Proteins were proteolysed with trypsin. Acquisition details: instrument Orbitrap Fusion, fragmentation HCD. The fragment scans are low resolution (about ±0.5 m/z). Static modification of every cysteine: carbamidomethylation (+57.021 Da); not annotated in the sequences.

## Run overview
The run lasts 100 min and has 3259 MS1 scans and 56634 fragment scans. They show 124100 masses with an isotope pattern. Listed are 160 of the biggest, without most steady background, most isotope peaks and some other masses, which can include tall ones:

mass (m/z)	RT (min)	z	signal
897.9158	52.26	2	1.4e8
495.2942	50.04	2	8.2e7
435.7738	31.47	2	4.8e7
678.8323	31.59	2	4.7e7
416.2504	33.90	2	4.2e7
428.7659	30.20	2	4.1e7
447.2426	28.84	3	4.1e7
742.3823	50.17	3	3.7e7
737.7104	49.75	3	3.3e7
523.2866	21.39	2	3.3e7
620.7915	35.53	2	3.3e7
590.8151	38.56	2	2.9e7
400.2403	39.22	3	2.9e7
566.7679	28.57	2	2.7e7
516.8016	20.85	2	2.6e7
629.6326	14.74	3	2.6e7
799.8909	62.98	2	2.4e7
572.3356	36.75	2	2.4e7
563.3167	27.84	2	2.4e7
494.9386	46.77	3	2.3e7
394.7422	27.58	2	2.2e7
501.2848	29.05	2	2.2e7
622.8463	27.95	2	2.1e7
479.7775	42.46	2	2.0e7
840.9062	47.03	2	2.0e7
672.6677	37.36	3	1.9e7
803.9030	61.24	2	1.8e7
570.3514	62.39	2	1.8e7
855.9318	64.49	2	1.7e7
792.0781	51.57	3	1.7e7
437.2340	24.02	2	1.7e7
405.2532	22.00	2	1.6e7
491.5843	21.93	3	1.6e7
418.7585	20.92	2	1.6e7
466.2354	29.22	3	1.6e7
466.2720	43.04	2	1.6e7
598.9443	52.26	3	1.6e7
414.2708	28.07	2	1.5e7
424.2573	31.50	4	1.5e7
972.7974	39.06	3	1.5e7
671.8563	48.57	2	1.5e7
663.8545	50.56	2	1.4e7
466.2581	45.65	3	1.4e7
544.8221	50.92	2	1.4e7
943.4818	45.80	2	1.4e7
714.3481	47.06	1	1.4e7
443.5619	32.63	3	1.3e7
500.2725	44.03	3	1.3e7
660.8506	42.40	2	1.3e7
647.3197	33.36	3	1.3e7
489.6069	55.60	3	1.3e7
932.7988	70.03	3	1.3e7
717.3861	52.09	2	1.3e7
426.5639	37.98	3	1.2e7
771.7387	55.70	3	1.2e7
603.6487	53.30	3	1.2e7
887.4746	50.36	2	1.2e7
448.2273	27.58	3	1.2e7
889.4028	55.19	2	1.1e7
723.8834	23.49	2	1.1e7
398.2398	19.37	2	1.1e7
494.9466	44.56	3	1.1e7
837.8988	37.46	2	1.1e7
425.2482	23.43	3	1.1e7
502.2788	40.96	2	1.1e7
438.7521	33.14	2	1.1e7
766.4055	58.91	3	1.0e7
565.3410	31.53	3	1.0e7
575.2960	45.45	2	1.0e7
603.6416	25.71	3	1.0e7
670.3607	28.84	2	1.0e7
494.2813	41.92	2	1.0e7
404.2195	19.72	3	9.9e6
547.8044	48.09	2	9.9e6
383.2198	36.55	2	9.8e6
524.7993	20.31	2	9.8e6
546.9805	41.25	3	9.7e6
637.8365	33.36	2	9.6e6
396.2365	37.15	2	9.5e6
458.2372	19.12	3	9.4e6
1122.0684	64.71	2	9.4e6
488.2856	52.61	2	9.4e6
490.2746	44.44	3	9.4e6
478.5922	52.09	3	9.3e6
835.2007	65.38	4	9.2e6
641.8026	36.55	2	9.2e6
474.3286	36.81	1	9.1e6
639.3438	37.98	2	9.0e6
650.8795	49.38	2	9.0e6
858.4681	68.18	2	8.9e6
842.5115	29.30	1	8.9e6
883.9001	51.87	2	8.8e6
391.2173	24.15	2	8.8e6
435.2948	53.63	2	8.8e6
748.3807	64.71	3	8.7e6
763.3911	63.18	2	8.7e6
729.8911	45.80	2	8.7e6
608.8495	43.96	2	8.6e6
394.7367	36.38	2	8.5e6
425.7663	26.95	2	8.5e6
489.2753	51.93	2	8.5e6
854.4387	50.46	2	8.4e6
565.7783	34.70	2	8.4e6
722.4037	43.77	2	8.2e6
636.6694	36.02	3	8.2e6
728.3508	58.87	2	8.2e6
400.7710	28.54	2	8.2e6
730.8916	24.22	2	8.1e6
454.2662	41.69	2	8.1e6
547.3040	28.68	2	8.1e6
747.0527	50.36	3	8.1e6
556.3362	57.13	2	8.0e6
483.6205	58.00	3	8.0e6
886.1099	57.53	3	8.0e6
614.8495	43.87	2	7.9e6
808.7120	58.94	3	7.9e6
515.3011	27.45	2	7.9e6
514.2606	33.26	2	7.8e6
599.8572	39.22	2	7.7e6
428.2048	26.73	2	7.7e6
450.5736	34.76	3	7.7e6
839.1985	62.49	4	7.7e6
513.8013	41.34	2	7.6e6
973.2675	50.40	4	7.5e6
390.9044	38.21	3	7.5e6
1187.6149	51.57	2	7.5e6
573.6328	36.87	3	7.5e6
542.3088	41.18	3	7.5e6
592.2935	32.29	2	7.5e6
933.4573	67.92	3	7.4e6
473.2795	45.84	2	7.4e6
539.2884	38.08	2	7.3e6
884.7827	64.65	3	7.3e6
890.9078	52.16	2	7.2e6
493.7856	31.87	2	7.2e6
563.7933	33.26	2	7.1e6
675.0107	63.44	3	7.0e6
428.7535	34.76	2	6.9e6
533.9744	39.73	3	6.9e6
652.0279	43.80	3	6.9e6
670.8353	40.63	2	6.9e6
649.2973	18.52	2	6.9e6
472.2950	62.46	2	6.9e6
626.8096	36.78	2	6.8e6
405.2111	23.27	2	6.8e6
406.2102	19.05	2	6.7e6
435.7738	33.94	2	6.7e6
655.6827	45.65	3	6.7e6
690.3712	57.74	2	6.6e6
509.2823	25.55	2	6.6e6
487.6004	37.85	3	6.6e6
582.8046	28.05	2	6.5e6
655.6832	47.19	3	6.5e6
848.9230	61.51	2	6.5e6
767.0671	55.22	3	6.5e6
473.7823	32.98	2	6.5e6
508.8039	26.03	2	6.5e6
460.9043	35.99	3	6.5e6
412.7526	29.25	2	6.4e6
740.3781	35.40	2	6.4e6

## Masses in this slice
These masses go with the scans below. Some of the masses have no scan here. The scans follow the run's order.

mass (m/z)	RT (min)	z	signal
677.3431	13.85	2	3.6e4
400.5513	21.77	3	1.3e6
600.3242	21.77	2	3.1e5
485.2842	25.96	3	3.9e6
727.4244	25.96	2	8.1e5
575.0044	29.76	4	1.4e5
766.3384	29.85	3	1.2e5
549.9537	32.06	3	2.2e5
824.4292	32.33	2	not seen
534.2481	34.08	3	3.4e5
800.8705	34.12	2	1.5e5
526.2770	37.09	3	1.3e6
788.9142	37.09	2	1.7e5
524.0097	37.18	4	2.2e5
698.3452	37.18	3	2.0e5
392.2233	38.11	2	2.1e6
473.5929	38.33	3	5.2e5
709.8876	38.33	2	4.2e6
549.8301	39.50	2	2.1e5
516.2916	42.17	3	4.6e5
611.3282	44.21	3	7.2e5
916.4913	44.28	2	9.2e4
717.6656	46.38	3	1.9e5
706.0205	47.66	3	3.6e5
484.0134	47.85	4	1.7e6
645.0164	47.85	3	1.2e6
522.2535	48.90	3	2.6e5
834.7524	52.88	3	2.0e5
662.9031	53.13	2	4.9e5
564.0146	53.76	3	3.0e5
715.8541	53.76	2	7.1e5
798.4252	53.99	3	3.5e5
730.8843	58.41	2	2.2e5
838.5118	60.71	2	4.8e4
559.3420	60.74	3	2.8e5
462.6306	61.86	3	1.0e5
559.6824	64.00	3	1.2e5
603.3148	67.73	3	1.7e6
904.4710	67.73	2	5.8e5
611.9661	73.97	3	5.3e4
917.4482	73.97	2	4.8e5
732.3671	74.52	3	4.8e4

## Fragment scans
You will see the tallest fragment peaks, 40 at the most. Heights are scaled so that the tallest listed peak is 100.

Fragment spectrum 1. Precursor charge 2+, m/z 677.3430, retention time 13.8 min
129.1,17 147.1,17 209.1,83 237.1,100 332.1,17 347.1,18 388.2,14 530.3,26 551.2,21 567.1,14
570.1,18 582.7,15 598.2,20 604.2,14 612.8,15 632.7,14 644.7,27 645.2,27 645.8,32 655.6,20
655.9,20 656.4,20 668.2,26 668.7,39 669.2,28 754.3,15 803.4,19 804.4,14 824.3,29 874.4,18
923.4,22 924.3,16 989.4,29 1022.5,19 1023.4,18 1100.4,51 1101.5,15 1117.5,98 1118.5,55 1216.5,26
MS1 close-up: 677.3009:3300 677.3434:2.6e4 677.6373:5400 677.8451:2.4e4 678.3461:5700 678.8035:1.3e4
Best candidate: HVQDAGTDVVNAK
Posterior probability: 99%
Next best: none
Peak labels:
- y1-H2O, 129.1
- y1, 147.1
- a2, 209.1
- b2, 237.1
- y3, 332.1
- b3-H2O, 347.1
- y5, 530.3
- b5, 551.2
- b12++, 604.2
- y6, 645.2
- precursor-H2O++, 668.7
- y8, 803.4
- b8, 824.3
- y9, 874.4
- b9, 923.4
- b9 13C, 924.3
- y10, 989.4
- b10, 1022.5
- y11, 1117.5
- y11 13C, 1118.5
- y12, 1216.5

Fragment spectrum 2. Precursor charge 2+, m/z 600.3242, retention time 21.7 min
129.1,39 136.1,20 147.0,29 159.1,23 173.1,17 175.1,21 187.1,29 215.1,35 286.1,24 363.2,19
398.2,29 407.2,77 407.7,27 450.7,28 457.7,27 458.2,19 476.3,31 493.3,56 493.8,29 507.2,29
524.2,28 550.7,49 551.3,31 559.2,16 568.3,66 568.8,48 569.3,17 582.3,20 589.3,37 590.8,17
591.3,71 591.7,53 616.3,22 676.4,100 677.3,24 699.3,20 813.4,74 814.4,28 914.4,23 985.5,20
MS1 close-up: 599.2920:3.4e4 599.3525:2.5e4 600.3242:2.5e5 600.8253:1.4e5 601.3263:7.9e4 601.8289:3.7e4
Best candidate: VDATHSIITSR
Posterior probability: 99%
Next best: none
Peak labels:
- y1, 175.1
- a2, 187.1
- b2, 215.1
- b3, 286.1
- y3, 363.2
- y7-H2O++, 398.2
- y7++, 407.2
- y8++, 457.7
- y4, 476.3
- y9++, 493.3
- b5, 524.2
- y10++, 550.7
- y5, 589.3
- precursor-H2O++, 591.3
- y6, 676.4
- y6 13C, 677.3
- y7, 813.4
- y7 13C, 814.4
- y8, 914.4
- y9, 985.5

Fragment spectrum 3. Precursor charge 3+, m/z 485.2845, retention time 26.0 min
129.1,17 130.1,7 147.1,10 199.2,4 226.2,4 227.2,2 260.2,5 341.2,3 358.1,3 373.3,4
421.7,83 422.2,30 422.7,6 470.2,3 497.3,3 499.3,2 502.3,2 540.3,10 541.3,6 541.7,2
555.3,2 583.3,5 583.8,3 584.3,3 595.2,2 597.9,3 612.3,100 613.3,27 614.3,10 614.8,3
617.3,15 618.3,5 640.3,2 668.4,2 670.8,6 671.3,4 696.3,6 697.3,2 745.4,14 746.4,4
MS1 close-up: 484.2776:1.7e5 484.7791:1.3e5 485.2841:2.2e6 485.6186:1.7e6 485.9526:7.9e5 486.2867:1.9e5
Best candidate: ILNRDPKDEILK
Posterior probability: 99%
Next best: none
Peak labels:
- y1-H2O, 129.1
- y1, 147.1
- a2, 199.2
- y2, 260.2
- b3, 341.2
- y7++, 421.7
- b4, 497.3
- y4, 502.3
- b5-NH3, 595.2
- b10++, 597.9
- b5, 612.3
- b5 13C, 613.3
- y5, 617.3
- y5 13C, 618.3
- y11++, 670.8
- y6, 745.4
- y6 13C, 746.4

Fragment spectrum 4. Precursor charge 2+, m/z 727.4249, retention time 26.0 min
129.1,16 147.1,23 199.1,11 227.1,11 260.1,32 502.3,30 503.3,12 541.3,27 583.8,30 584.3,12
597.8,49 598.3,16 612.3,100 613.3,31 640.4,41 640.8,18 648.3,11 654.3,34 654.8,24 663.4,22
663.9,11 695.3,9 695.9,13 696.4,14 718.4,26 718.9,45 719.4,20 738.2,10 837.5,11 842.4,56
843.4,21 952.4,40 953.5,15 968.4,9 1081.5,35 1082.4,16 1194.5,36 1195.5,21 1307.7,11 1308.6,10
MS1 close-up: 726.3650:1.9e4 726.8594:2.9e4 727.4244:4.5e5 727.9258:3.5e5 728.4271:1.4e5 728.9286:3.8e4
The same neutral mass as scan 3, at another charge and at about the same time. The peaks in common include that scan's b5, b10++, y1, y2 and y4.
Best candidate: ILNRDPKDEILK
Posterior probability: 99%
Next best: none
Peak labels:
- y1-H2O, 129.1
- y1, 147.1
- a2, 199.1
- b2, 227.1
- y2, 260.1
- y4, 502.3
- y4 13C, 503.3
- b9++, 541.3
- a5, 584.3
- b10++, 597.8
- b5, 612.3
- b5 13C, 613.3
- b11++, 654.3
- precursor-H2O++, 718.4
- b7, 837.5
- y7, 842.4
- y7 13C, 843.4
- b8, 952.4
- b8 13C, 953.5
- b9, 1081.5
- b9 13C, 1082.4
- b10, 1194.5
- b10 13C, 1195.5
- b11, 1307.7
- b11 13C, 1308.6

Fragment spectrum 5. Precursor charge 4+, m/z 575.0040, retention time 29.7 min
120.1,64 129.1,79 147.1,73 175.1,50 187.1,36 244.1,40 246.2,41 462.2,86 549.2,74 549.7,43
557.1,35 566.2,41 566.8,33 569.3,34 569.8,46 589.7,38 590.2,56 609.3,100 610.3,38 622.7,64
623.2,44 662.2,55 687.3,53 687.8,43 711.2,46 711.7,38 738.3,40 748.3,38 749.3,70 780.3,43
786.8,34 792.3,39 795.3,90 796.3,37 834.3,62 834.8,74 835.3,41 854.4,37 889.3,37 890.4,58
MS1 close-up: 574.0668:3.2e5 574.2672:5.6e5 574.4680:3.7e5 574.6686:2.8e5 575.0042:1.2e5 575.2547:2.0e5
Best candidate: AFVHHYVGEGM[+15.9949]EEGEFSEAR
Posterior probability: 98%
Next best: none
Peak labels:
- immonium F, 120.1
- y1, 175.1
- y2, 246.2
- y4, 462.2
- b10++, 549.2
- y5, 609.3
- y5 13C, 610.3
- b11++, 622.7
- b12++, 687.3
- y6, 738.3
- b14++, 780.3
- y7, 795.3
- y7 13C, 796.3
- b7, 854.4

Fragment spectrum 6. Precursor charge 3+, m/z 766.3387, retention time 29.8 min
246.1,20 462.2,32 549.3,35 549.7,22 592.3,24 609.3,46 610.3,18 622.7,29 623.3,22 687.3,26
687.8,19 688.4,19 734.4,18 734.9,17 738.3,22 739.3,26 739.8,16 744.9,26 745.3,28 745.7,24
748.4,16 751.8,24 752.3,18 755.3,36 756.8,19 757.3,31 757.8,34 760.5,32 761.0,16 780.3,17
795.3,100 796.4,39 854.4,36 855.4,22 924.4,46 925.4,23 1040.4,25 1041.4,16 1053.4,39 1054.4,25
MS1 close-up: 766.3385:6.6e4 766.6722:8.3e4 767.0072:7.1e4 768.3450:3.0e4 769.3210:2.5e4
Same neutral mass as scan 5, at another charge and at about the same time. Recurring here: that scan's b11++, b12++, b14++, y2, y4, y5, y6 and y7.
Best candidate: AFVHHYVGEGM[+15.9949]EEGEFSEAR
Posterior probability: 99%
Next best: none
Peak labels:
- y2, 246.1
- y4, 462.2
- b10++, 549.3
- b5, 592.3
- y5, 609.3
- y5 13C, 610.3
- b11++, 622.7
- b12++, 687.3
- y6, 738.3
- b13++, 751.8
- b6, 755.3
- precursor-H2O+++, 760.5
- b14++, 780.3
- y7, 795.3
- y7 13C, 796.4
- b7, 854.4
- b7 13C, 855.4
- y8, 924.4
- y8 13C, 925.4
- b9, 1040.4
- b9 13C, 1041.4
- y9, 1053.4
- y9 13C, 1054.4

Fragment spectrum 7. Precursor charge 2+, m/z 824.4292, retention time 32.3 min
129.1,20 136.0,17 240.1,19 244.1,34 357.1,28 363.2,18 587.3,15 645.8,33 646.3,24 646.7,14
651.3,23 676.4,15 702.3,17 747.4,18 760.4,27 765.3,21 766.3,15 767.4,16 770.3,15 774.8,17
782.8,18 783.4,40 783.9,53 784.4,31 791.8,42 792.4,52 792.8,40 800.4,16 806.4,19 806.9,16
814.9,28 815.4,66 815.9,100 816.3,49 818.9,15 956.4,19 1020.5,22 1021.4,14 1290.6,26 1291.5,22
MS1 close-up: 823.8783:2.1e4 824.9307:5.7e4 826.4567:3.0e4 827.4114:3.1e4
Best candidate: QKELEGVVNPIM[+15.9949]M[+15.9949]K
Posterior probability: 90%
Next best: none
Peak labels:
- y1-H2O, 129.1
- b2-NH3, 240.1
- y5, 651.3
- y6-H2O, 747.4
- y13++, 760.4
- y6, 765.3
- b7-NH3, 767.4
- precursor-H2O++, 815.9
- y9, 1020.5
- y9 13C, 1021.4

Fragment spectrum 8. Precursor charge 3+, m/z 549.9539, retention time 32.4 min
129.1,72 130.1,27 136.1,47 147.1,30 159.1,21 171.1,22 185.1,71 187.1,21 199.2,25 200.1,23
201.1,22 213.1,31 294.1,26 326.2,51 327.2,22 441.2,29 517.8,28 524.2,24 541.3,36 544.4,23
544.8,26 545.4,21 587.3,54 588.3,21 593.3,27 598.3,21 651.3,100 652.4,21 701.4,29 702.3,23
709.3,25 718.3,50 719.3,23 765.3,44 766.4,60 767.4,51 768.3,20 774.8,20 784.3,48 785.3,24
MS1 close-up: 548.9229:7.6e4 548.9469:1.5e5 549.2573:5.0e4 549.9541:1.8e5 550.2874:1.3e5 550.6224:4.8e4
Best candidate: QKELEGVVNPIM[+15.9949]M[+15.9949]K
Posterior probability: 99%
Next best: none
Peak labels:
- y1-H2O or b2++, 129.1
- y1, 147.1
- y2, 294.1
- y5++, 326.2
- y3, 441.2
- y5, 651.3
- y5 13C, 652.4
- y6, 765.3
- b7-H2O, 766.4
- b7, 784.3
- b7 13C, 785.3

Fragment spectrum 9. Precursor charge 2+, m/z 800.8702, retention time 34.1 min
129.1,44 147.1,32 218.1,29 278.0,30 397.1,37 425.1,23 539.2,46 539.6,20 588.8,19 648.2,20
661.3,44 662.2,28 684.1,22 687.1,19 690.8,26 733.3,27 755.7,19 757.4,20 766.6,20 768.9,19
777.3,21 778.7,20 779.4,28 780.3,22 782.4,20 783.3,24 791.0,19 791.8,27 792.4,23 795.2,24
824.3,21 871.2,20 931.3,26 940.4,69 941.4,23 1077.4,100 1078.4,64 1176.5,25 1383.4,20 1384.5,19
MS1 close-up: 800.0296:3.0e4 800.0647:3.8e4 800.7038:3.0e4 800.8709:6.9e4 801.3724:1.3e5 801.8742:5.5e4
Best candidate: GYGFVHYETEEAAK
Posterior probability: 99%
Next best: none
Peak labels:
- y1-H2O, 129.1
- y1, 147.1
- y2, 218.1
- b3, 278.0
- a4, 397.1
- b4, 425.1
- y9++, 539.2
- y10++, 588.8
- y6, 648.2
- b6, 661.3
- y12++, 690.8
- y7, 777.3
- precursor-H2O++, 791.8
- b7, 824.3
- y8, 940.4
- y8 13C, 941.4
- y9, 1077.4
- y9 13C, 1078.4
- y10, 1176.5
- b12, 1383.4
- b12 13C, 1384.5

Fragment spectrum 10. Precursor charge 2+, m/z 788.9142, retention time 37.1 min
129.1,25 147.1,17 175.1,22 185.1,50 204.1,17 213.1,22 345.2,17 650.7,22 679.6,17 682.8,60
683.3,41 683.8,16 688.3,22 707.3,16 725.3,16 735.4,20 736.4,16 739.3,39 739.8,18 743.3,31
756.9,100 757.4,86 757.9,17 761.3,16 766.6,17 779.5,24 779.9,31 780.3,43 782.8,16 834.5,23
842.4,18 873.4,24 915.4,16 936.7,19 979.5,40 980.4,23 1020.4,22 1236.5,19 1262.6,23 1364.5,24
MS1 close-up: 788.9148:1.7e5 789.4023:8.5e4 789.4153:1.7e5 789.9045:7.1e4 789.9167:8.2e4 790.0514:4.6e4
Best candidate: VIGASGIHVGTM[+15.9949]SFGK
Posterior probability: 99%
Next best: none
Peak labels:
- y1-H2O, 129.1
- y1, 147.1
- a2, 185.1
- y2, 204.1
- b2, 213.1
- y14++, 682.8
- y7-H2O, 725.3
- b8, 735.4
- y15++, 739.3
- y7, 743.3
- precursor-H2O++, 780.3
- b9, 834.5
- y8, 842.4
- b10-H2O, 873.4
- y9, 979.5
- y9 13C, 980.4
- y12, 1236.5
- y14, 1364.5

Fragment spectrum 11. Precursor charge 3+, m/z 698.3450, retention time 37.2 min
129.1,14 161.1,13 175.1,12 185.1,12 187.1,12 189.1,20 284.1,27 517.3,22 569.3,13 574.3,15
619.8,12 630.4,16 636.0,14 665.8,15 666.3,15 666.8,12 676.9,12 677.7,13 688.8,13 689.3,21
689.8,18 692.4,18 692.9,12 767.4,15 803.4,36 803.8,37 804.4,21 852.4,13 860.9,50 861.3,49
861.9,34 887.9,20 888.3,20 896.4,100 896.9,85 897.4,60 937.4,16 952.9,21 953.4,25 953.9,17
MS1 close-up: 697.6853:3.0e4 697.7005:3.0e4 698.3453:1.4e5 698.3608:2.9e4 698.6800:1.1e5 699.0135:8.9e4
Best candidate: TSIADGNTWNHEHIATLGR
Posterior probability: 99%
Next best: none
Peak labels:
- a2, 161.1
- y1, 175.1
- b2, 189.1
- b3-H2O, 284.1
- y5 or y9++, 517.3
- y10++ or y15+++, 574.3
- y6, 630.4
- y17+++, 636.0
- precursor-H2O+++, 692.4
- y7, 767.4
- y14++, 803.8
- y15++, 860.9
- y16++, 896.9
- y17++, 953.4

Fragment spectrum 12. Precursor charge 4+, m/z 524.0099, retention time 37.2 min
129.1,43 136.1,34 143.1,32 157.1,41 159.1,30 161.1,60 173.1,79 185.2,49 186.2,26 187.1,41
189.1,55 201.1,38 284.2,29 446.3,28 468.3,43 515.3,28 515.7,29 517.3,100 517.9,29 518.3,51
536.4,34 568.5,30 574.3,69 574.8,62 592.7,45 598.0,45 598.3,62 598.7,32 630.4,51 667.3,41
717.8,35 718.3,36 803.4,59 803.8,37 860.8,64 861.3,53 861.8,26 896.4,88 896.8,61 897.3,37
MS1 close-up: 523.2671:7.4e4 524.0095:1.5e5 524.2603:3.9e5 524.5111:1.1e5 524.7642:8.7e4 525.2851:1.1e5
The same neutral mass as scan 11, at another charge and at about the same time. The peaks in common include scan 11's b2, y6, y14++ and y15++.
Best candidate: TSIADGNTWNHEHIATLGR
Posterior probability: 99%
Next best: none
Peak labels:
- y1-H2O, 157.1
- immonium W, 159.1
- a2, 161.1
- b2, 189.1
- b3-H2O, 284.2
- y4, 446.3
- y5 or y9++, 517.3
- y15-H2O+++, 568.5
- y10++ or y15+++, 574.8
- y16+++, 598.3
- y6, 630.4
- y11++, 667.3
- y12++, 718.3
- y14++, 803.4
- y15++, 860.8
- y8 or y16++, 896.4

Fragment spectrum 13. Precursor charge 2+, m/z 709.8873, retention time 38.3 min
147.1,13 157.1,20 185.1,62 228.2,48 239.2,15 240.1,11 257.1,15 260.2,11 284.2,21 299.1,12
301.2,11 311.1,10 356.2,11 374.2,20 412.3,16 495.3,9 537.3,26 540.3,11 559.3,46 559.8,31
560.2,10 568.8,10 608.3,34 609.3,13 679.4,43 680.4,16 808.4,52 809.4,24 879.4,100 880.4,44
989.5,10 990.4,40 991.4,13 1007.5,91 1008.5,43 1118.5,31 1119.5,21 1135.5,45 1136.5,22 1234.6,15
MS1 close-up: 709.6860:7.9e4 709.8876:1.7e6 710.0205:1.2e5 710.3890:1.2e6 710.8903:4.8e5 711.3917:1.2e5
Best candidate: LAVQQAEAAYNIK
Posterior probability: 99%
Next best: none
Peak labels:
- y1, 147.1
- a2, 157.1
- b2, 185.1
- y2, 260.2
- b3, 284.2
- y3-H2O, 356.2
- y3, 374.2
- b4, 412.3
- y9-H2O++, 495.3
- y4, 537.3
- b5, 540.3
- y10++, 568.8
- y5, 608.3
- y5 13C, 609.3
- y6, 679.4
- y6 13C, 680.4
- y7, 808.4
- y7 13C, 809.4
- y8, 879.4
- y8 13C, 880.4
- y9-H2O, 989.5
- y9, 1007.5
- y9 13C, 1008.5
- y10-NH3, 1118.5
- y10-NH3 13C, 1119.5
- y10, 1135.5
- y10 13C, 1136.5
- y11, 1234.6

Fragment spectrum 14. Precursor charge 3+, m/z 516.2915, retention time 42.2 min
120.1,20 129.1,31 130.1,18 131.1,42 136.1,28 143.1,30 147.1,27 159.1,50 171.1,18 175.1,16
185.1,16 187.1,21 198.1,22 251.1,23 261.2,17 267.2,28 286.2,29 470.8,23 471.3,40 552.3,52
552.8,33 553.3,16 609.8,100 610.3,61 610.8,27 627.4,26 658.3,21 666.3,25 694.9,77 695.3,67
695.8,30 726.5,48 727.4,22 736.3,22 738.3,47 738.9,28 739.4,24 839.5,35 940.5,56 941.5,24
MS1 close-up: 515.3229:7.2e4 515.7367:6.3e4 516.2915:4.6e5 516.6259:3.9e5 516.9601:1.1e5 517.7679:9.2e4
Best candidate: ASGIDYTIVRPGGLK
Posterior probability: 99%
Next best: none
Peak labels:
- y1-H2O, 129.1
- a2, 131.1
- immonium Y, 136.1
- y1, 147.1
- b2, 159.1
- b3-H2O, 198.1
- y9++, 470.8
- y5, 471.3
- y10++, 552.3
- y11++, 609.8
- y6, 627.4
- y12++, 666.3
- y13++, 694.9
- y7, 726.5
- y7 13C, 727.4
- y14++, 738.3
- y8, 839.5
- y9, 940.5
- y9 13C, 941.5

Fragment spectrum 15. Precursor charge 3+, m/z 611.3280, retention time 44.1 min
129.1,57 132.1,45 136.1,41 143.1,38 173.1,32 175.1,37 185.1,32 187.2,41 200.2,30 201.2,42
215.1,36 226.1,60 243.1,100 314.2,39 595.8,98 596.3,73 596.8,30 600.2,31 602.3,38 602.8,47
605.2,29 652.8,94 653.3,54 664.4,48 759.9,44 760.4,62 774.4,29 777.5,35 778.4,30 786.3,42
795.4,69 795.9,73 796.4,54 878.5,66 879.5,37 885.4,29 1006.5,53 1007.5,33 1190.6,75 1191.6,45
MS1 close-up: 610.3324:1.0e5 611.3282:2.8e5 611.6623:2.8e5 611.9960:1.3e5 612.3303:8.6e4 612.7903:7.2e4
Best candidate: NQATINPSQTLFDVKR
Posterior probability: 99%
Next best: none
Peak labels:
- y1, 175.1
- a2, 215.1
- b2, 243.1
- b3, 314.2
- y10++, 595.8
- precursor-H2O+++, 605.2
- y11++, 652.8
- y5, 664.4
- y13++, 759.9
- y6, 777.5
- y14++, 795.9
- y7, 878.5
- y7 13C, 879.5
- y8, 1006.5
- y8 13C, 1007.5
- y10, 1190.6
- y10 13C, 1191.6

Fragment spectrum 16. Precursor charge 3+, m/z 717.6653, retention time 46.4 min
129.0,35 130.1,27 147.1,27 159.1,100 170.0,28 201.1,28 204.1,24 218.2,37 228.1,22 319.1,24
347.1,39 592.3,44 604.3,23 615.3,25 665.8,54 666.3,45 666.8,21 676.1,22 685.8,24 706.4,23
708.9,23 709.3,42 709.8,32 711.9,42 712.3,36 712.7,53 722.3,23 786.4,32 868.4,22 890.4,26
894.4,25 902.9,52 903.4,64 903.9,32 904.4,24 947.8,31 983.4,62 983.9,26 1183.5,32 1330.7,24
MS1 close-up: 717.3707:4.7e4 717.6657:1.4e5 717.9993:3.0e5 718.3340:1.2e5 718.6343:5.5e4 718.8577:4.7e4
Best candidate: WCSCNIFSTQDHAAAAIAK
Posterior probability: 90%
Next best: none
Peak labels:
- y1-H2O, 129.0
- y1, 147.1
- immonium W, 159.1
- y2-NH3, 201.1
- y2, 218.2
- a2, 319.1
- b2, 347.1
- y12++, 592.3
- y7, 615.3
- y13++, 665.8
- precursor-H2O+++, 711.9
- y14++, 722.3
- y17-H2O++ or y17-NH3++, 894.4
- y17++, 903.4
- y18++, 983.4
- y12, 1183.5
- y13, 1330.7

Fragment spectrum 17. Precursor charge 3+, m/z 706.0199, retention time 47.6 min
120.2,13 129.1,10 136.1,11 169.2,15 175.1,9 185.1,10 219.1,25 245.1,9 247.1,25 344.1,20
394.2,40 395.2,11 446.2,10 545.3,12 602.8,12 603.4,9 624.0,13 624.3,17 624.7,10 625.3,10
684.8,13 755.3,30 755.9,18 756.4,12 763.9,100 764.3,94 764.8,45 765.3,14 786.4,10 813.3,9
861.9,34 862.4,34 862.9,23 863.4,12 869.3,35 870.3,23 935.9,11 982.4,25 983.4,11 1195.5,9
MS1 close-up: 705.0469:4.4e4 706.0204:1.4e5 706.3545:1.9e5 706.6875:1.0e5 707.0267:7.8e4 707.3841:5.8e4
Best candidate: FVM[+15.9949]PVPSFNVINGGSHAGNR
Posterior probability: 90%
Next best: none
Peak labels:
- y1, 175.1
- a2, 219.1
- b2, 247.1
- b6++, 344.1
- b3, 394.2
- b3 13C, 395.2
- y8, 755.3
- y15++, 763.9
- y16++, 813.3
- y17++, 861.9
- y9, 869.3
- y9 13C, 870.3
- y18++, 935.9
- y10, 982.4
- y10 13C, 983.4
- y12, 1195.5

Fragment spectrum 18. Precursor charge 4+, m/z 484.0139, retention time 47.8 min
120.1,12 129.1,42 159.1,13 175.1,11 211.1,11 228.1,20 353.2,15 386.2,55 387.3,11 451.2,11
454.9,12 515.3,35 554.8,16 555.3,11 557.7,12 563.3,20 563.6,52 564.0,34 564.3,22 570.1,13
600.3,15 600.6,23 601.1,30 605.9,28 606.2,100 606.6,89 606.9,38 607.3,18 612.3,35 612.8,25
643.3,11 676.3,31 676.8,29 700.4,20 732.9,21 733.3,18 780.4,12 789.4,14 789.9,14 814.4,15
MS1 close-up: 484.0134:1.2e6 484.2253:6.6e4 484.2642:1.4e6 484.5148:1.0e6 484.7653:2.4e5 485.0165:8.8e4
Best candidate: VQQLIKDFFNGKEPNR
Posterior probability: 99%
Next best: none
Peak labels:
- immonium F, 120.1
- y1, 175.1
- b2-NH3, 211.1
- b2, 228.1
- y3, 386.2
- y3 13C, 387.3
- y4, 515.3
- y9++, 554.8
- b5-H2O, 564.3
- y10++, 612.8
- y5, 643.3
- y11++, 676.3
- y6, 700.4
- y12++, 732.9
- y13++, 789.9
- y7, 814.4

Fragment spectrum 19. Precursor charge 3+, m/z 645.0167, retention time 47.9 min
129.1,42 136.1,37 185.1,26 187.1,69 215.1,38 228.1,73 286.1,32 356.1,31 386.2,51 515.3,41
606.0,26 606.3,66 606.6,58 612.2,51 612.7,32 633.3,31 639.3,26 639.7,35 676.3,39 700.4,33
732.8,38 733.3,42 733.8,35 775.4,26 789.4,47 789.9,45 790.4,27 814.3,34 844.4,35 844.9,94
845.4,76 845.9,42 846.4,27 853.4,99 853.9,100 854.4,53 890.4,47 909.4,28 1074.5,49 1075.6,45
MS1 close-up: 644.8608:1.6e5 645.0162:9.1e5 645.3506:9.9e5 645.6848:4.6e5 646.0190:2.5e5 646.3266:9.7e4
Same neutral mass as scan 18, in a different charge state and at about the same time. The peaks in common include scan 18's b2, y3, y4, y6, y7, y10++, y11++ and y12++.
Best candidate: VQQLIKDFFNGKEPNR
Posterior probability: 99%
Next best: none
Peak labels:
- b2, 228.1
- b3, 356.1
- y3, 386.2
- y4, 515.3
- y15-H2O+++, 606.0
- y10++, 612.7
- precursor-H2O+++, 639.3
- y11++, 676.3
- y6, 700.4
- y12++, 733.3
- y13++, 789.4
- y7, 814.3
- y14++, 853.9
- y15-NH3++, 909.4

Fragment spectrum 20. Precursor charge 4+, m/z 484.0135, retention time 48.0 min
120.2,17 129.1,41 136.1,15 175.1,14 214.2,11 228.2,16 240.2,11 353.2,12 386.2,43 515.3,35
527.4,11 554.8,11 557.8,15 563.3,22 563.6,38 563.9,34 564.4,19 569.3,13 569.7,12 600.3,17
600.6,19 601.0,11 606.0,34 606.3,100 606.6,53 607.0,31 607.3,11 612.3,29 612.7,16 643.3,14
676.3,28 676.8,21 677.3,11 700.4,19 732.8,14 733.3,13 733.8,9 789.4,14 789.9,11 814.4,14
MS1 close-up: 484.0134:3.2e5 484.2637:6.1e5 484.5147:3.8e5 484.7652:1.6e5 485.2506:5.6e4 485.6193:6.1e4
The same precursor as scan 18 and at about the same time. The peaks in common include that scan's y5, y6, y7, y9++, y10++, y11++, y12++ and y13++.
Best candidate: VQQLIKDFFNGKEPNR
Posterior probability: 99%
Next best: none
Peak labels:
- immonium F, 120.2
- y1, 175.1
- b2, 228.2
- y3, 386.2
- y4, 515.3
- y9++, 554.8
- y14+++, 569.3
- y10++, 612.7
- y5, 643.3
- y11++, 676.3
- y6, 700.4
- y12++, 732.8
- y13++, 789.4
- y7, 814.4

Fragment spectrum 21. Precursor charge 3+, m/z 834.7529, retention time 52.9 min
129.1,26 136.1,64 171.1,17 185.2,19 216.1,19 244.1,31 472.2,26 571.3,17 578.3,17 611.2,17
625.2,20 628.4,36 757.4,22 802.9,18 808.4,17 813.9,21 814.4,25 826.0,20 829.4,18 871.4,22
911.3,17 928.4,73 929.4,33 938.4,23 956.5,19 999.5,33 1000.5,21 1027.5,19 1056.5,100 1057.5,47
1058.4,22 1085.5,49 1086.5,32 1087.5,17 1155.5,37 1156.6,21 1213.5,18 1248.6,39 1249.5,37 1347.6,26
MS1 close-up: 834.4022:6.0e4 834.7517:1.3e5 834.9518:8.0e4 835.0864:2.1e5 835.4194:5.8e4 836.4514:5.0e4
Best candidate: DKDLDQMVIPVFYDIDPSHVR
Posterior probability: 35%
Next best: none
Peak labels:
- immonium Y, 136.1
- a2, 216.1
- b2, 244.1
- b4, 472.2
- b10++ or y5-NH3, 578.3
- y10++, 625.2
- b8-NH3, 928.4
- b8-NH3 13C, 929.4
- y8, 938.4
- b10, 1155.5
- b10 13C, 1156.6
- y10, 1248.6
- y10 13C, 1249.5
- y11, 1347.6

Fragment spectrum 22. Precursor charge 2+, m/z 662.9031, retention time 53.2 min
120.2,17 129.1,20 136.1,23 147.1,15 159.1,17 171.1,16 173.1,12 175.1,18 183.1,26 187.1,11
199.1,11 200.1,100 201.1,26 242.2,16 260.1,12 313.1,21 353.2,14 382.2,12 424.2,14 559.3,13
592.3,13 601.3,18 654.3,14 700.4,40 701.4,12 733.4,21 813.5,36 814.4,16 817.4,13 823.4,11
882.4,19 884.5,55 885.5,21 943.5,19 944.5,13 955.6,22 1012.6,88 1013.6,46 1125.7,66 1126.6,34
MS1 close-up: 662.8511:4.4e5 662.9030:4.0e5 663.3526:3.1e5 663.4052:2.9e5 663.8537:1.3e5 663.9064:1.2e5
Best candidate: AQLGAALVNQVIK
Posterior probability: 99%
Next best: none
Peak labels:
- y1-H2O, 129.1
- y1, 147.1
- b2-NH3, 183.1
- b2, 200.1
- y2-H2O, 242.2
- y2, 260.1
- b3, 313.1
- b4-NH3, 353.2
- b5-NH3, 424.2
- y5, 601.3
- y6, 700.4
- y6 13C, 701.4
- y7, 813.5
- y7 13C, 814.4
- y8, 884.5
- y8 13C, 885.5
- y9, 955.6
- y10, 1012.6
- y10 13C, 1013.6
- y11, 1125.7
- y11 13C, 1126.6

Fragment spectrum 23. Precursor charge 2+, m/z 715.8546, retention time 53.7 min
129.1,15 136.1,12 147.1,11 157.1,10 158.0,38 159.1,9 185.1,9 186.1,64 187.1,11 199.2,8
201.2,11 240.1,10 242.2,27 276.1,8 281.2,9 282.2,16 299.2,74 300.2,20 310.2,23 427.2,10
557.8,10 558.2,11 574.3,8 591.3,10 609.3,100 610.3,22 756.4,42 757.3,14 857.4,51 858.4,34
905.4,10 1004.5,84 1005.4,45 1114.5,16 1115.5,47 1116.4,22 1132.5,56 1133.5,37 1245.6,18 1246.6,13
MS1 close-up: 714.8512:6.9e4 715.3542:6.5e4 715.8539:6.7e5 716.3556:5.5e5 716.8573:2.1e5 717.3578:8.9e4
Best candidate: NAIQFTFPSDYK
Posterior probability: 99%
Next best: none
Peak labels:
- y1-H2O, 129.1
- immonium Y, 136.1
- y1, 147.1
- a2, 158.0
- b2, 186.1
- b3-H2O, 281.2
- b3-NH3, 282.2
- b3, 299.2
- y2, 310.2
- b4, 427.2
- y9-H2O++, 557.8
- b5, 574.3
- y5-H2O, 591.3
- y5, 609.3
- y5 13C, 610.3
- y6, 756.4
- y6 13C, 757.3
- y7, 857.4
- y7 13C, 858.4
- y8, 1004.5
- y8 13C, 1005.4
- y9-H2O, 1114.5
- y9, 1132.5
- y9 13C, 1133.5
- y10, 1245.6
- y10 13C, 1246.6

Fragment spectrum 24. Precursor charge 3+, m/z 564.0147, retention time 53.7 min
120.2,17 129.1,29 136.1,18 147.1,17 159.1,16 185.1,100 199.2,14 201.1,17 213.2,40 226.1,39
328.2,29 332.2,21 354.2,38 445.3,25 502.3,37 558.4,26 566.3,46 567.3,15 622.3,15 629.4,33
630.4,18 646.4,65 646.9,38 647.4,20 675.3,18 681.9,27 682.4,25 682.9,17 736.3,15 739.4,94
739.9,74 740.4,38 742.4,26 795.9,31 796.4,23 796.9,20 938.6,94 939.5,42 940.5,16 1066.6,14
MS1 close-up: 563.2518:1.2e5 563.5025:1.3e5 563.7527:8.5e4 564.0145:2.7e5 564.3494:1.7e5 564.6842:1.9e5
Best candidate: unassigned

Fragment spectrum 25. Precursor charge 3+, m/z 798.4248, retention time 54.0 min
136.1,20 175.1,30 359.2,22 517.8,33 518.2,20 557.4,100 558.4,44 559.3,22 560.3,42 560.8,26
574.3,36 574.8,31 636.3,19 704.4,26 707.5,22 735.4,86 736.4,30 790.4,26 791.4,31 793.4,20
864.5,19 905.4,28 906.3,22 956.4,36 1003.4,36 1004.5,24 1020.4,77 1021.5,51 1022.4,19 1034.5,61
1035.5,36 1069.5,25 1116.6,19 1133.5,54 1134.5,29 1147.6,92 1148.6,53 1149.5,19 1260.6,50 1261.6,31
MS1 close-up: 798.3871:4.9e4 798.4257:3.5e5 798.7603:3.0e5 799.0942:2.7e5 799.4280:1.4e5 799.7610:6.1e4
Best candidate: GITNLHVPSDIIIDNSM[+15.9949]PTAIR
Posterior probability: 99%
Next best: none
Peak labels:
- y1, 175.1
- y3, 359.2
- b10++, 517.8
- y5, 557.4
- y5 13C, 558.4
- b11++, 574.3
- b6, 636.3
- y6, 704.4
- a7, 707.5
- b7, 735.4
- b7 13C, 736.4
- y7, 791.4
- b15-NH3++ or b15-H2O++, 793.4
- y8, 905.4
- y9-NH3, 1003.4
- y9, 1020.4
- y9 13C, 1021.5
- b10, 1034.5
- b10 13C, 1035.5
- y10-NH3, 1116.6
- y10, 1133.5
- y10 13C, 1134.5
- b11, 1147.6
- b11 13C, 1148.6
- b12, 1260.6
- b12 13C, 1261.6

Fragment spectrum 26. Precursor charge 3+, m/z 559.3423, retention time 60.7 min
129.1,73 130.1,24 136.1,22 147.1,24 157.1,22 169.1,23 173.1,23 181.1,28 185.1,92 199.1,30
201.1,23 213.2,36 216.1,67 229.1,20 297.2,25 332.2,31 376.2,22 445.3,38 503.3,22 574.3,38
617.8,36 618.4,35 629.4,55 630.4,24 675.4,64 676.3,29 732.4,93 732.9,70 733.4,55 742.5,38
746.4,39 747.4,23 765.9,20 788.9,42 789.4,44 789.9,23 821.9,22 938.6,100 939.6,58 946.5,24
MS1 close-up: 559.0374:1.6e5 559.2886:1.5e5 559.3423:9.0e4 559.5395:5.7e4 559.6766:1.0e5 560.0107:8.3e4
Best candidate: VLDNPAKPVLAILGGAK
Posterior probability: 99%
Next best: none
Peak labels:
- y1-H2O, 129.1
- y1, 147.1
- a2, 185.1
- y2-NH3, 201.1
- b2, 213.2
- y4, 332.2
- y5, 445.3
- y13++, 617.8
- y7, 629.4
- y7 13C, 630.4
- y14++, 675.4
- y15++, 732.4
- y8, 742.5
- b16++, 765.9
- y16++, 789.4
- y10, 938.6
- y10 13C, 939.6

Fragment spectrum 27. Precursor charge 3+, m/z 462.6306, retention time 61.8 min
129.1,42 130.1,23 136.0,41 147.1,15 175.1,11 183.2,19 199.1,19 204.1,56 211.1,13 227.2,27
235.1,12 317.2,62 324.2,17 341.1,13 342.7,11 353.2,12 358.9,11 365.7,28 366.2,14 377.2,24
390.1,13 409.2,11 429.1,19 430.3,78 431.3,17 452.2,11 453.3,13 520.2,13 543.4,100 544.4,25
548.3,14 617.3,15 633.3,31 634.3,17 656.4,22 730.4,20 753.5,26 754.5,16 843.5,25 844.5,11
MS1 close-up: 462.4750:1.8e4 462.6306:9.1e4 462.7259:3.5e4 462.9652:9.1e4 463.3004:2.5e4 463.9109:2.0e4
Best candidate: VK[+14.0157]VYEPLLLLGK
Posterior probability: 45%
Next best: VKVYE[+14.0157]PLLLLGK (prob. 40%)
The fragments leave the site open.
Peak labels (top candidate):
- y1-H2O, 129.1
- immonium Y, 136.0
- y1, 147.1
- y2, 204.1
- y3, 317.2
- b3-NH3, 324.2
- b3, 341.1
- b6++, 365.7
- y7++, 377.2
- y4, 430.3
- y4 13C, 431.3
- y5, 543.4
- y5 13C, 544.4
- b5, 633.3
- b5 13C, 634.3
- y6, 656.4
- b6, 730.4
- y7, 753.5
- y7 13C, 754.5
- b7, 843.5
- b7 13C, 844.5

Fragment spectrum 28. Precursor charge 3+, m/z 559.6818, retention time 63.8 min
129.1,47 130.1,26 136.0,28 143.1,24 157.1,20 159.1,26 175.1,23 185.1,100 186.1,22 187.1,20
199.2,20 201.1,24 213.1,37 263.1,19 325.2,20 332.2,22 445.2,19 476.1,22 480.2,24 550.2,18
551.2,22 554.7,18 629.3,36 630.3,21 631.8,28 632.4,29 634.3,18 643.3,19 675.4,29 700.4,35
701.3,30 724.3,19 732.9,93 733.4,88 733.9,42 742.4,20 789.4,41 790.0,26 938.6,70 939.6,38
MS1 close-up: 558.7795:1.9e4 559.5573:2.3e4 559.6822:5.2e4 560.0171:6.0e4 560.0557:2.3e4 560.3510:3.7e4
Best candidate: VLDNPAKPVLAILGGAK as its M+1 isotope
Posterior probability: 70%
Next best: VLDN[+0.9840]PAKPVLAILGGAK (prob. 30%)
A deamidated peptide is hard to tell from a heavier isotope of the unmodified one.
Peak labels (top candidate):
- y1-H2O, 129.1
- a2, 185.1
- y2-NH3, 201.1
- b2, 213.1
- y4, 332.2
- y5, 445.2
- y7, 629.3
- y14++, 675.4
- y15++, 732.9
- y8, 742.4
- y16++, 789.4
- y10, 938.6
- y10 13C, 939.6

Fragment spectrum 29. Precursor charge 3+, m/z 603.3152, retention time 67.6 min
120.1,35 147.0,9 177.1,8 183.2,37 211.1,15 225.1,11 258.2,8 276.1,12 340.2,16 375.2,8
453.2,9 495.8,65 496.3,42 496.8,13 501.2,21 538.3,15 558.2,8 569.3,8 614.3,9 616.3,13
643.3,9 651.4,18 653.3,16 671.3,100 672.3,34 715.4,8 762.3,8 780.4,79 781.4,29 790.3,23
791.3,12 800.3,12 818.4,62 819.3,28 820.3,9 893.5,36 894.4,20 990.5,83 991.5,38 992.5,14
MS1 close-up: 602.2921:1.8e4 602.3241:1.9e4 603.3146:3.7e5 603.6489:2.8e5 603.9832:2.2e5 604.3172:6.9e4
Best candidate: HSEFIGFPIELYVEK
Posterior probability: 99%
Next best: none
Peak labels:
- immonium F, 120.1
- y1, 147.0
- b2, 225.1
- y2-H2O, 258.2
- y2, 276.1
- y3, 375.2
- y8++, 495.8
- b4, 501.2
- y4, 538.3
- y9++, 569.3
- b5, 614.3
- a6, 643.3
- y5, 651.4
- b6-H2O, 653.3
- b6, 671.3
- b6 13C, 672.3
- y6-H2O, 762.3
- y6, 780.4
- y6 13C, 781.4
- b7-H2O, 800.3
- b7, 818.4
- b7 13C, 819.3
- y7, 893.5
- y7 13C, 894.4
- y8, 990.5
- y8 13C, 991.5

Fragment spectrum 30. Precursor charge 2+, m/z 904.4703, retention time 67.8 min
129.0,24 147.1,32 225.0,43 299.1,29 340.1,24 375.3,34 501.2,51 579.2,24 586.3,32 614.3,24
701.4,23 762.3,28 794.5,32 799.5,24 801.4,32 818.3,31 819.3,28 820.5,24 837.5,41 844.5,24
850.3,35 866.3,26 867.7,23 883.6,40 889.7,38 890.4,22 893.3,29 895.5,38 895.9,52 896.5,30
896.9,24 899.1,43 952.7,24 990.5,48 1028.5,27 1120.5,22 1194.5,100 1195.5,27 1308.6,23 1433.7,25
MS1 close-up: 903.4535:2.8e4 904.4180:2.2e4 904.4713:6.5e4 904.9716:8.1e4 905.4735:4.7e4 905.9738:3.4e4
The same neutral mass as scan 29, at another charge and at about the same time. The peaks in common include that scan's b2, b4, b5, b7, y1, y3, y7 and y8.
Best candidate: HSEFIGFPIELYVEK
Posterior probability: 99%
Next best: none
Peak labels:
- y1-H2O, 129.0
- y1, 147.1
- b2, 225.0
- y3, 375.3
- b4, 501.2
- b10++, 579.2
- a5, 586.3
- b5, 614.3
- y6-H2O, 762.3
- b7, 818.3
- y7, 893.3
- precursor-H2O++, 895.9
- y8, 990.5
- b9, 1028.5
- y9-NH3, 1120.5
- y10, 1194.5
- y10 13C, 1195.5
- b12, 1433.7

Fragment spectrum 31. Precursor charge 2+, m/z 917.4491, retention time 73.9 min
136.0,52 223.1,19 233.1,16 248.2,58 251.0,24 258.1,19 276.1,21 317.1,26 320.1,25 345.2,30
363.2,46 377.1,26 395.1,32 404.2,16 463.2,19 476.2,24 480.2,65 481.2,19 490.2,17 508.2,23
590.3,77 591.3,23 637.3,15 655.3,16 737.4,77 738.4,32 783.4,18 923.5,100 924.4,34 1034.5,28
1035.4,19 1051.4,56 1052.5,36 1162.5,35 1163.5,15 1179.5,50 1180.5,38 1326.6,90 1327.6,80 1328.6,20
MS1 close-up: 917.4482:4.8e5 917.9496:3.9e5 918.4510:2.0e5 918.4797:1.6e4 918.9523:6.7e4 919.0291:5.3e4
Best candidate: YSSGIFQQWFNLDTK
Posterior probability: 99%
Next best: none
Peak labels:
- a2, 223.1
- b2-H2O, 233.1
- y2, 248.2
- b2, 251.0
- b3-H2O, 320.1
- y3-H2O, 345.2
- y3, 363.2
- b4-H2O, 377.1
- b4, 395.1
- y4, 476.2
- a5, 480.2
- b5-H2O, 490.2
- b5, 508.2
- y5, 590.3
- y5 13C, 591.3
- b6-H2O, 637.3
- b6, 655.3
- y6, 737.4
- y6 13C, 738.4
- b7, 783.4
- y7, 923.5
- y7 13C, 924.4
- y8-NH3, 1034.5
- y8-NH3 13C, 1035.4
- y8, 1051.4
- y8 13C, 1052.5
- y9-NH3, 1162.5
- y9-NH3 13C, 1163.5
- y9, 1179.5
- y9 13C, 1180.5
- y10, 1326.6
- y10 13C, 1327.6

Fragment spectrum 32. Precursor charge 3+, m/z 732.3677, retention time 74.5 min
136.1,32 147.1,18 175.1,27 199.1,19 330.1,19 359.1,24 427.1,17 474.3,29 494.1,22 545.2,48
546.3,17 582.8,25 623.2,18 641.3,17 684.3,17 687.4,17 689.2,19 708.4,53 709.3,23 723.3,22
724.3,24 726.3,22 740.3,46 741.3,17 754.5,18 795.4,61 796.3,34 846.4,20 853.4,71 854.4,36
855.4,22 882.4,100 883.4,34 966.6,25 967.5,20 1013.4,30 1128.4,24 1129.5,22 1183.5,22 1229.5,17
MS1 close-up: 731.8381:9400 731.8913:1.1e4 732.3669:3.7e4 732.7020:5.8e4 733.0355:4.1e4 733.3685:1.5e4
Best candidate: EQHVFVILTDMSSYADALR
Posterior probability: 99%
Next best: none
Peak labels:
- immonium Y, 136.1
- y1, 175.1
- y3, 359.1
- b7++, 427.1
- y4, 474.3
- b4, 494.1
- y5, 545.2
- y5 13C, 546.3
- b10-H2O++, 582.8
- b5-H2O, 623.2
- b5, 641.3
- y6, 708.4
- y6 13C, 709.3
- b6-NH3, 723.3
- precursor-H2O+++, 726.3
- b6, 740.3
- b6 13C, 741.3
- y7, 795.4
- y7 13C, 796.3
- b7, 853.4
- b7 13C, 854.4
- y8, 882.4
- y8 13C, 883.4
- b8, 966.6
- b8 13C, 967.5
- y9, 1013.4
- y10, 1128.4
- y11, 1229.5

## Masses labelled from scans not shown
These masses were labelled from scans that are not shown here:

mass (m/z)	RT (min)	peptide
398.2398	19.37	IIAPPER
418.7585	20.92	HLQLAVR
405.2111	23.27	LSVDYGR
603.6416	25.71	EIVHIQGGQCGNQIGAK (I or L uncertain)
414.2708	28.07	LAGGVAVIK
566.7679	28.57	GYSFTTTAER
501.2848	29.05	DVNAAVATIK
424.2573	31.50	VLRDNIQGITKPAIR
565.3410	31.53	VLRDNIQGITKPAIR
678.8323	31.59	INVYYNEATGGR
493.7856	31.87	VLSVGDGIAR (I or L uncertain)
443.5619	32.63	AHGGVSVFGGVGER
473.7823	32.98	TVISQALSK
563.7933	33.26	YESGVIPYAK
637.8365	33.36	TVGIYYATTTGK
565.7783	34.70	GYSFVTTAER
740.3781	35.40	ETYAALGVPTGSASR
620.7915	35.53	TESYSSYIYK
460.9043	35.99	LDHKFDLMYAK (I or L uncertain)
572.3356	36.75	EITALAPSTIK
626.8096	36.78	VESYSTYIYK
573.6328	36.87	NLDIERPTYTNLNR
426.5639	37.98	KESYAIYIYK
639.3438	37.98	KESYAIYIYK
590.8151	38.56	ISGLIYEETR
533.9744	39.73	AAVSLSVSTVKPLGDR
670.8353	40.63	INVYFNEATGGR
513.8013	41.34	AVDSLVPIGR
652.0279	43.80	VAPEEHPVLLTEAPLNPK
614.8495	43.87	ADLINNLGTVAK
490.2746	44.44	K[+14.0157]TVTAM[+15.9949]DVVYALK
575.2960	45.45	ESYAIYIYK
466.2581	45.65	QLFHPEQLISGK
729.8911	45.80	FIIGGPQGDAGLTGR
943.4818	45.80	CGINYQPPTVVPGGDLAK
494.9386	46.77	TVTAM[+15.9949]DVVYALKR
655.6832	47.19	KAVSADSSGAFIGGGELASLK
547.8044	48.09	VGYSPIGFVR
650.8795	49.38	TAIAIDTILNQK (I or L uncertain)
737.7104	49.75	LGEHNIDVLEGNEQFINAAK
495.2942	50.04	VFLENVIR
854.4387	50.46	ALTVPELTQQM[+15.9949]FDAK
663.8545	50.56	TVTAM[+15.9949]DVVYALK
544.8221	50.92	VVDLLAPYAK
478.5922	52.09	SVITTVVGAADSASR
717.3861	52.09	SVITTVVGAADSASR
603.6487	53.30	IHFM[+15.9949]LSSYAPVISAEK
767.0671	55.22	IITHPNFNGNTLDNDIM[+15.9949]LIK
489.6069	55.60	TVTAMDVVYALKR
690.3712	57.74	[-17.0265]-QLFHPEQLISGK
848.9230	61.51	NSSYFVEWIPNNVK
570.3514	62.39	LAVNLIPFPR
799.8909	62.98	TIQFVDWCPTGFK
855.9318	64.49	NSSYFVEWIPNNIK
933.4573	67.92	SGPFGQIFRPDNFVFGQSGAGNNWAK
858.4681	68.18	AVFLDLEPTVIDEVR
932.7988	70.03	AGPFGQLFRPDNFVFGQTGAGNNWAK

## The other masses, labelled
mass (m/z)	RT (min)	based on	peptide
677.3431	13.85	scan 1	HVQDAGTDVVNAK
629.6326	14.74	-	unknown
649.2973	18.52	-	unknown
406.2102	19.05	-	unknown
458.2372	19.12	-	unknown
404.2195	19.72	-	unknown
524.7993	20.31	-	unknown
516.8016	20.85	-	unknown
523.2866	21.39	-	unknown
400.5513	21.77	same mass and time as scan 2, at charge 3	VDATHSIITSR
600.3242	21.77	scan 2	VDATHSIITSR
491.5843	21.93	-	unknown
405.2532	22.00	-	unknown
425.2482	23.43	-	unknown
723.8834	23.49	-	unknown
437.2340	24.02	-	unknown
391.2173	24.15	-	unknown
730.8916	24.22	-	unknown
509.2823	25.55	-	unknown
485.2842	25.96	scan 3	ILNRDPKDEILK
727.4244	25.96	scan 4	ILNRDPKDEILK
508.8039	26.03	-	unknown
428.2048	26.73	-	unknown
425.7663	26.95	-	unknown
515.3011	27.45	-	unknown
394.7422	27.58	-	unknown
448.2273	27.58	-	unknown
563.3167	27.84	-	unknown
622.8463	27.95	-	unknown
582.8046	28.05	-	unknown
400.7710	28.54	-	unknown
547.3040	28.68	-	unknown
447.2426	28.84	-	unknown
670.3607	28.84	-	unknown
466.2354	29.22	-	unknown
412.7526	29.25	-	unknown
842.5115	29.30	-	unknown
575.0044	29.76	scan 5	AFVHHYVGEGM[+15.9949]EEGEFSEAR
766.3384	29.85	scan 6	AFVHHYVGEGM[+15.9949]EEGEFSEAR
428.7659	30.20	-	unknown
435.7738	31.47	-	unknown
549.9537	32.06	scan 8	QKELEGVVNPIM[+15.9949]M[+15.9949]K
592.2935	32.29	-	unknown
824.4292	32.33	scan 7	QKELEGVVNPIM[+15.9949]M[+15.9949]K
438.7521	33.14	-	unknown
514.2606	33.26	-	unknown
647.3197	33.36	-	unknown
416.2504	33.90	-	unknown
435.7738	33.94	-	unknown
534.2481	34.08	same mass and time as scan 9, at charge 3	GYGFVHYETEEAAK
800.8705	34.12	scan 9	GYGFVHYETEEAAK
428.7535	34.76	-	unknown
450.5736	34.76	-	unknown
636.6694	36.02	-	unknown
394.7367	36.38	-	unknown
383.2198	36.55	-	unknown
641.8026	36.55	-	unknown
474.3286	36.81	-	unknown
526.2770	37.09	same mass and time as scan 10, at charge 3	VIGASGIHVGTM[+15.9949]SFGK
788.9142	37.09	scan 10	VIGASGIHVGTM[+15.9949]SFGK
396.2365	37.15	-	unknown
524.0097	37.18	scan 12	TSIADGNTWNHEHIATLGR
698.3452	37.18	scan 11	TSIADGNTWNHEHIATLGR
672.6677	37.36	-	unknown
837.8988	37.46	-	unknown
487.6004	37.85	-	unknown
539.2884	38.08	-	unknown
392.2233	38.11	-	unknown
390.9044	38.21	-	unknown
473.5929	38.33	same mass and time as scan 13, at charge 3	LAVQQAEAAYNIK
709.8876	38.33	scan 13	LAVQQAEAAYNIK
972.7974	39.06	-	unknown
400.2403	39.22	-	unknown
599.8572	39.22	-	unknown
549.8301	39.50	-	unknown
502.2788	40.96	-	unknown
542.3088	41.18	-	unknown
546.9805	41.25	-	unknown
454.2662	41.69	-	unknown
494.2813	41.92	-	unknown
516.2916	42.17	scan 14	ASGIDYTIVRPGGLK
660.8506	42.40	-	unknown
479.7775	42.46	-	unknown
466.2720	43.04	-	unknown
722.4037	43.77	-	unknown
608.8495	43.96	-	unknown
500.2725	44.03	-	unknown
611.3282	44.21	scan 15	NQATINPSQTLFDVKR
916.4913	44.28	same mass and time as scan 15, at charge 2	NQATINPSQTLFDVKR
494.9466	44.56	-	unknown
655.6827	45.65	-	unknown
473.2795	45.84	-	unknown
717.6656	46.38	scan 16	WCSCNIFSTQDHAAAAIAK
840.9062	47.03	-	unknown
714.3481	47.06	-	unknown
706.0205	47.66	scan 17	FVM[+15.9949]PVPSFNVINGGSHAGNR
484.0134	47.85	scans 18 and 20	VQQLIKDFFNGKEPNR
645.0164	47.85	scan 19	VQQLIKDFFNGKEPNR
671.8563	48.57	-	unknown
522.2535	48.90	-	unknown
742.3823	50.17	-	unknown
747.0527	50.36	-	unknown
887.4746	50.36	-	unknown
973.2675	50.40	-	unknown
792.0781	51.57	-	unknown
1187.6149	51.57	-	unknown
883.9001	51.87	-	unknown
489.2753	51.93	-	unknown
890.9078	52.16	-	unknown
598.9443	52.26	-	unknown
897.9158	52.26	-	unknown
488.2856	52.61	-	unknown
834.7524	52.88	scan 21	DKDLDQMVIPVFYDIDPSHVR (only a guess)
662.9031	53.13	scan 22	AQLGAALVNQVIK
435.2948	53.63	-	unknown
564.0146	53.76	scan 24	unknown
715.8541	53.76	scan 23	NAIQFTFPSDYK
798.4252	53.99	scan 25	GITNLHVPSDIIIDNSM[+15.9949]PTAIR
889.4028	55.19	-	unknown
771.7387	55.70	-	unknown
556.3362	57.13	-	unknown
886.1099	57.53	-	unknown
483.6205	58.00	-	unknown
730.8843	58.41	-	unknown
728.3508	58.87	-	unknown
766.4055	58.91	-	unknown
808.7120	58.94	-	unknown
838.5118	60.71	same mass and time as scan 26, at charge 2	VLDNPAKPVLAILGGAK
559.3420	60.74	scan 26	VLDNPAKPVLAILGGAK
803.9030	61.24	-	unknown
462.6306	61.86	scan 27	VK[+14.0157]VYEPLLLLGK (site uncertain)
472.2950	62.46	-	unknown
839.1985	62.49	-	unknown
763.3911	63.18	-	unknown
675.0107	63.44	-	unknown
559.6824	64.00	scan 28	VLDNPAKPVLAILGGAK as its M+1 isotope (uncertain)
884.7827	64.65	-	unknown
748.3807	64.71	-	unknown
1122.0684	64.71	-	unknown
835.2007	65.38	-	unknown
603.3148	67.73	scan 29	HSEFIGFPIELYVEK
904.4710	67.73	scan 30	HSEFIGFPIELYVEK
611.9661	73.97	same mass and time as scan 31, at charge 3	YSSGIFQQWFNLDTK
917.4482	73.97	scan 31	YSSGIFQQWFNLDTK
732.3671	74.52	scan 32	EQHVFVILTDMSSYADALR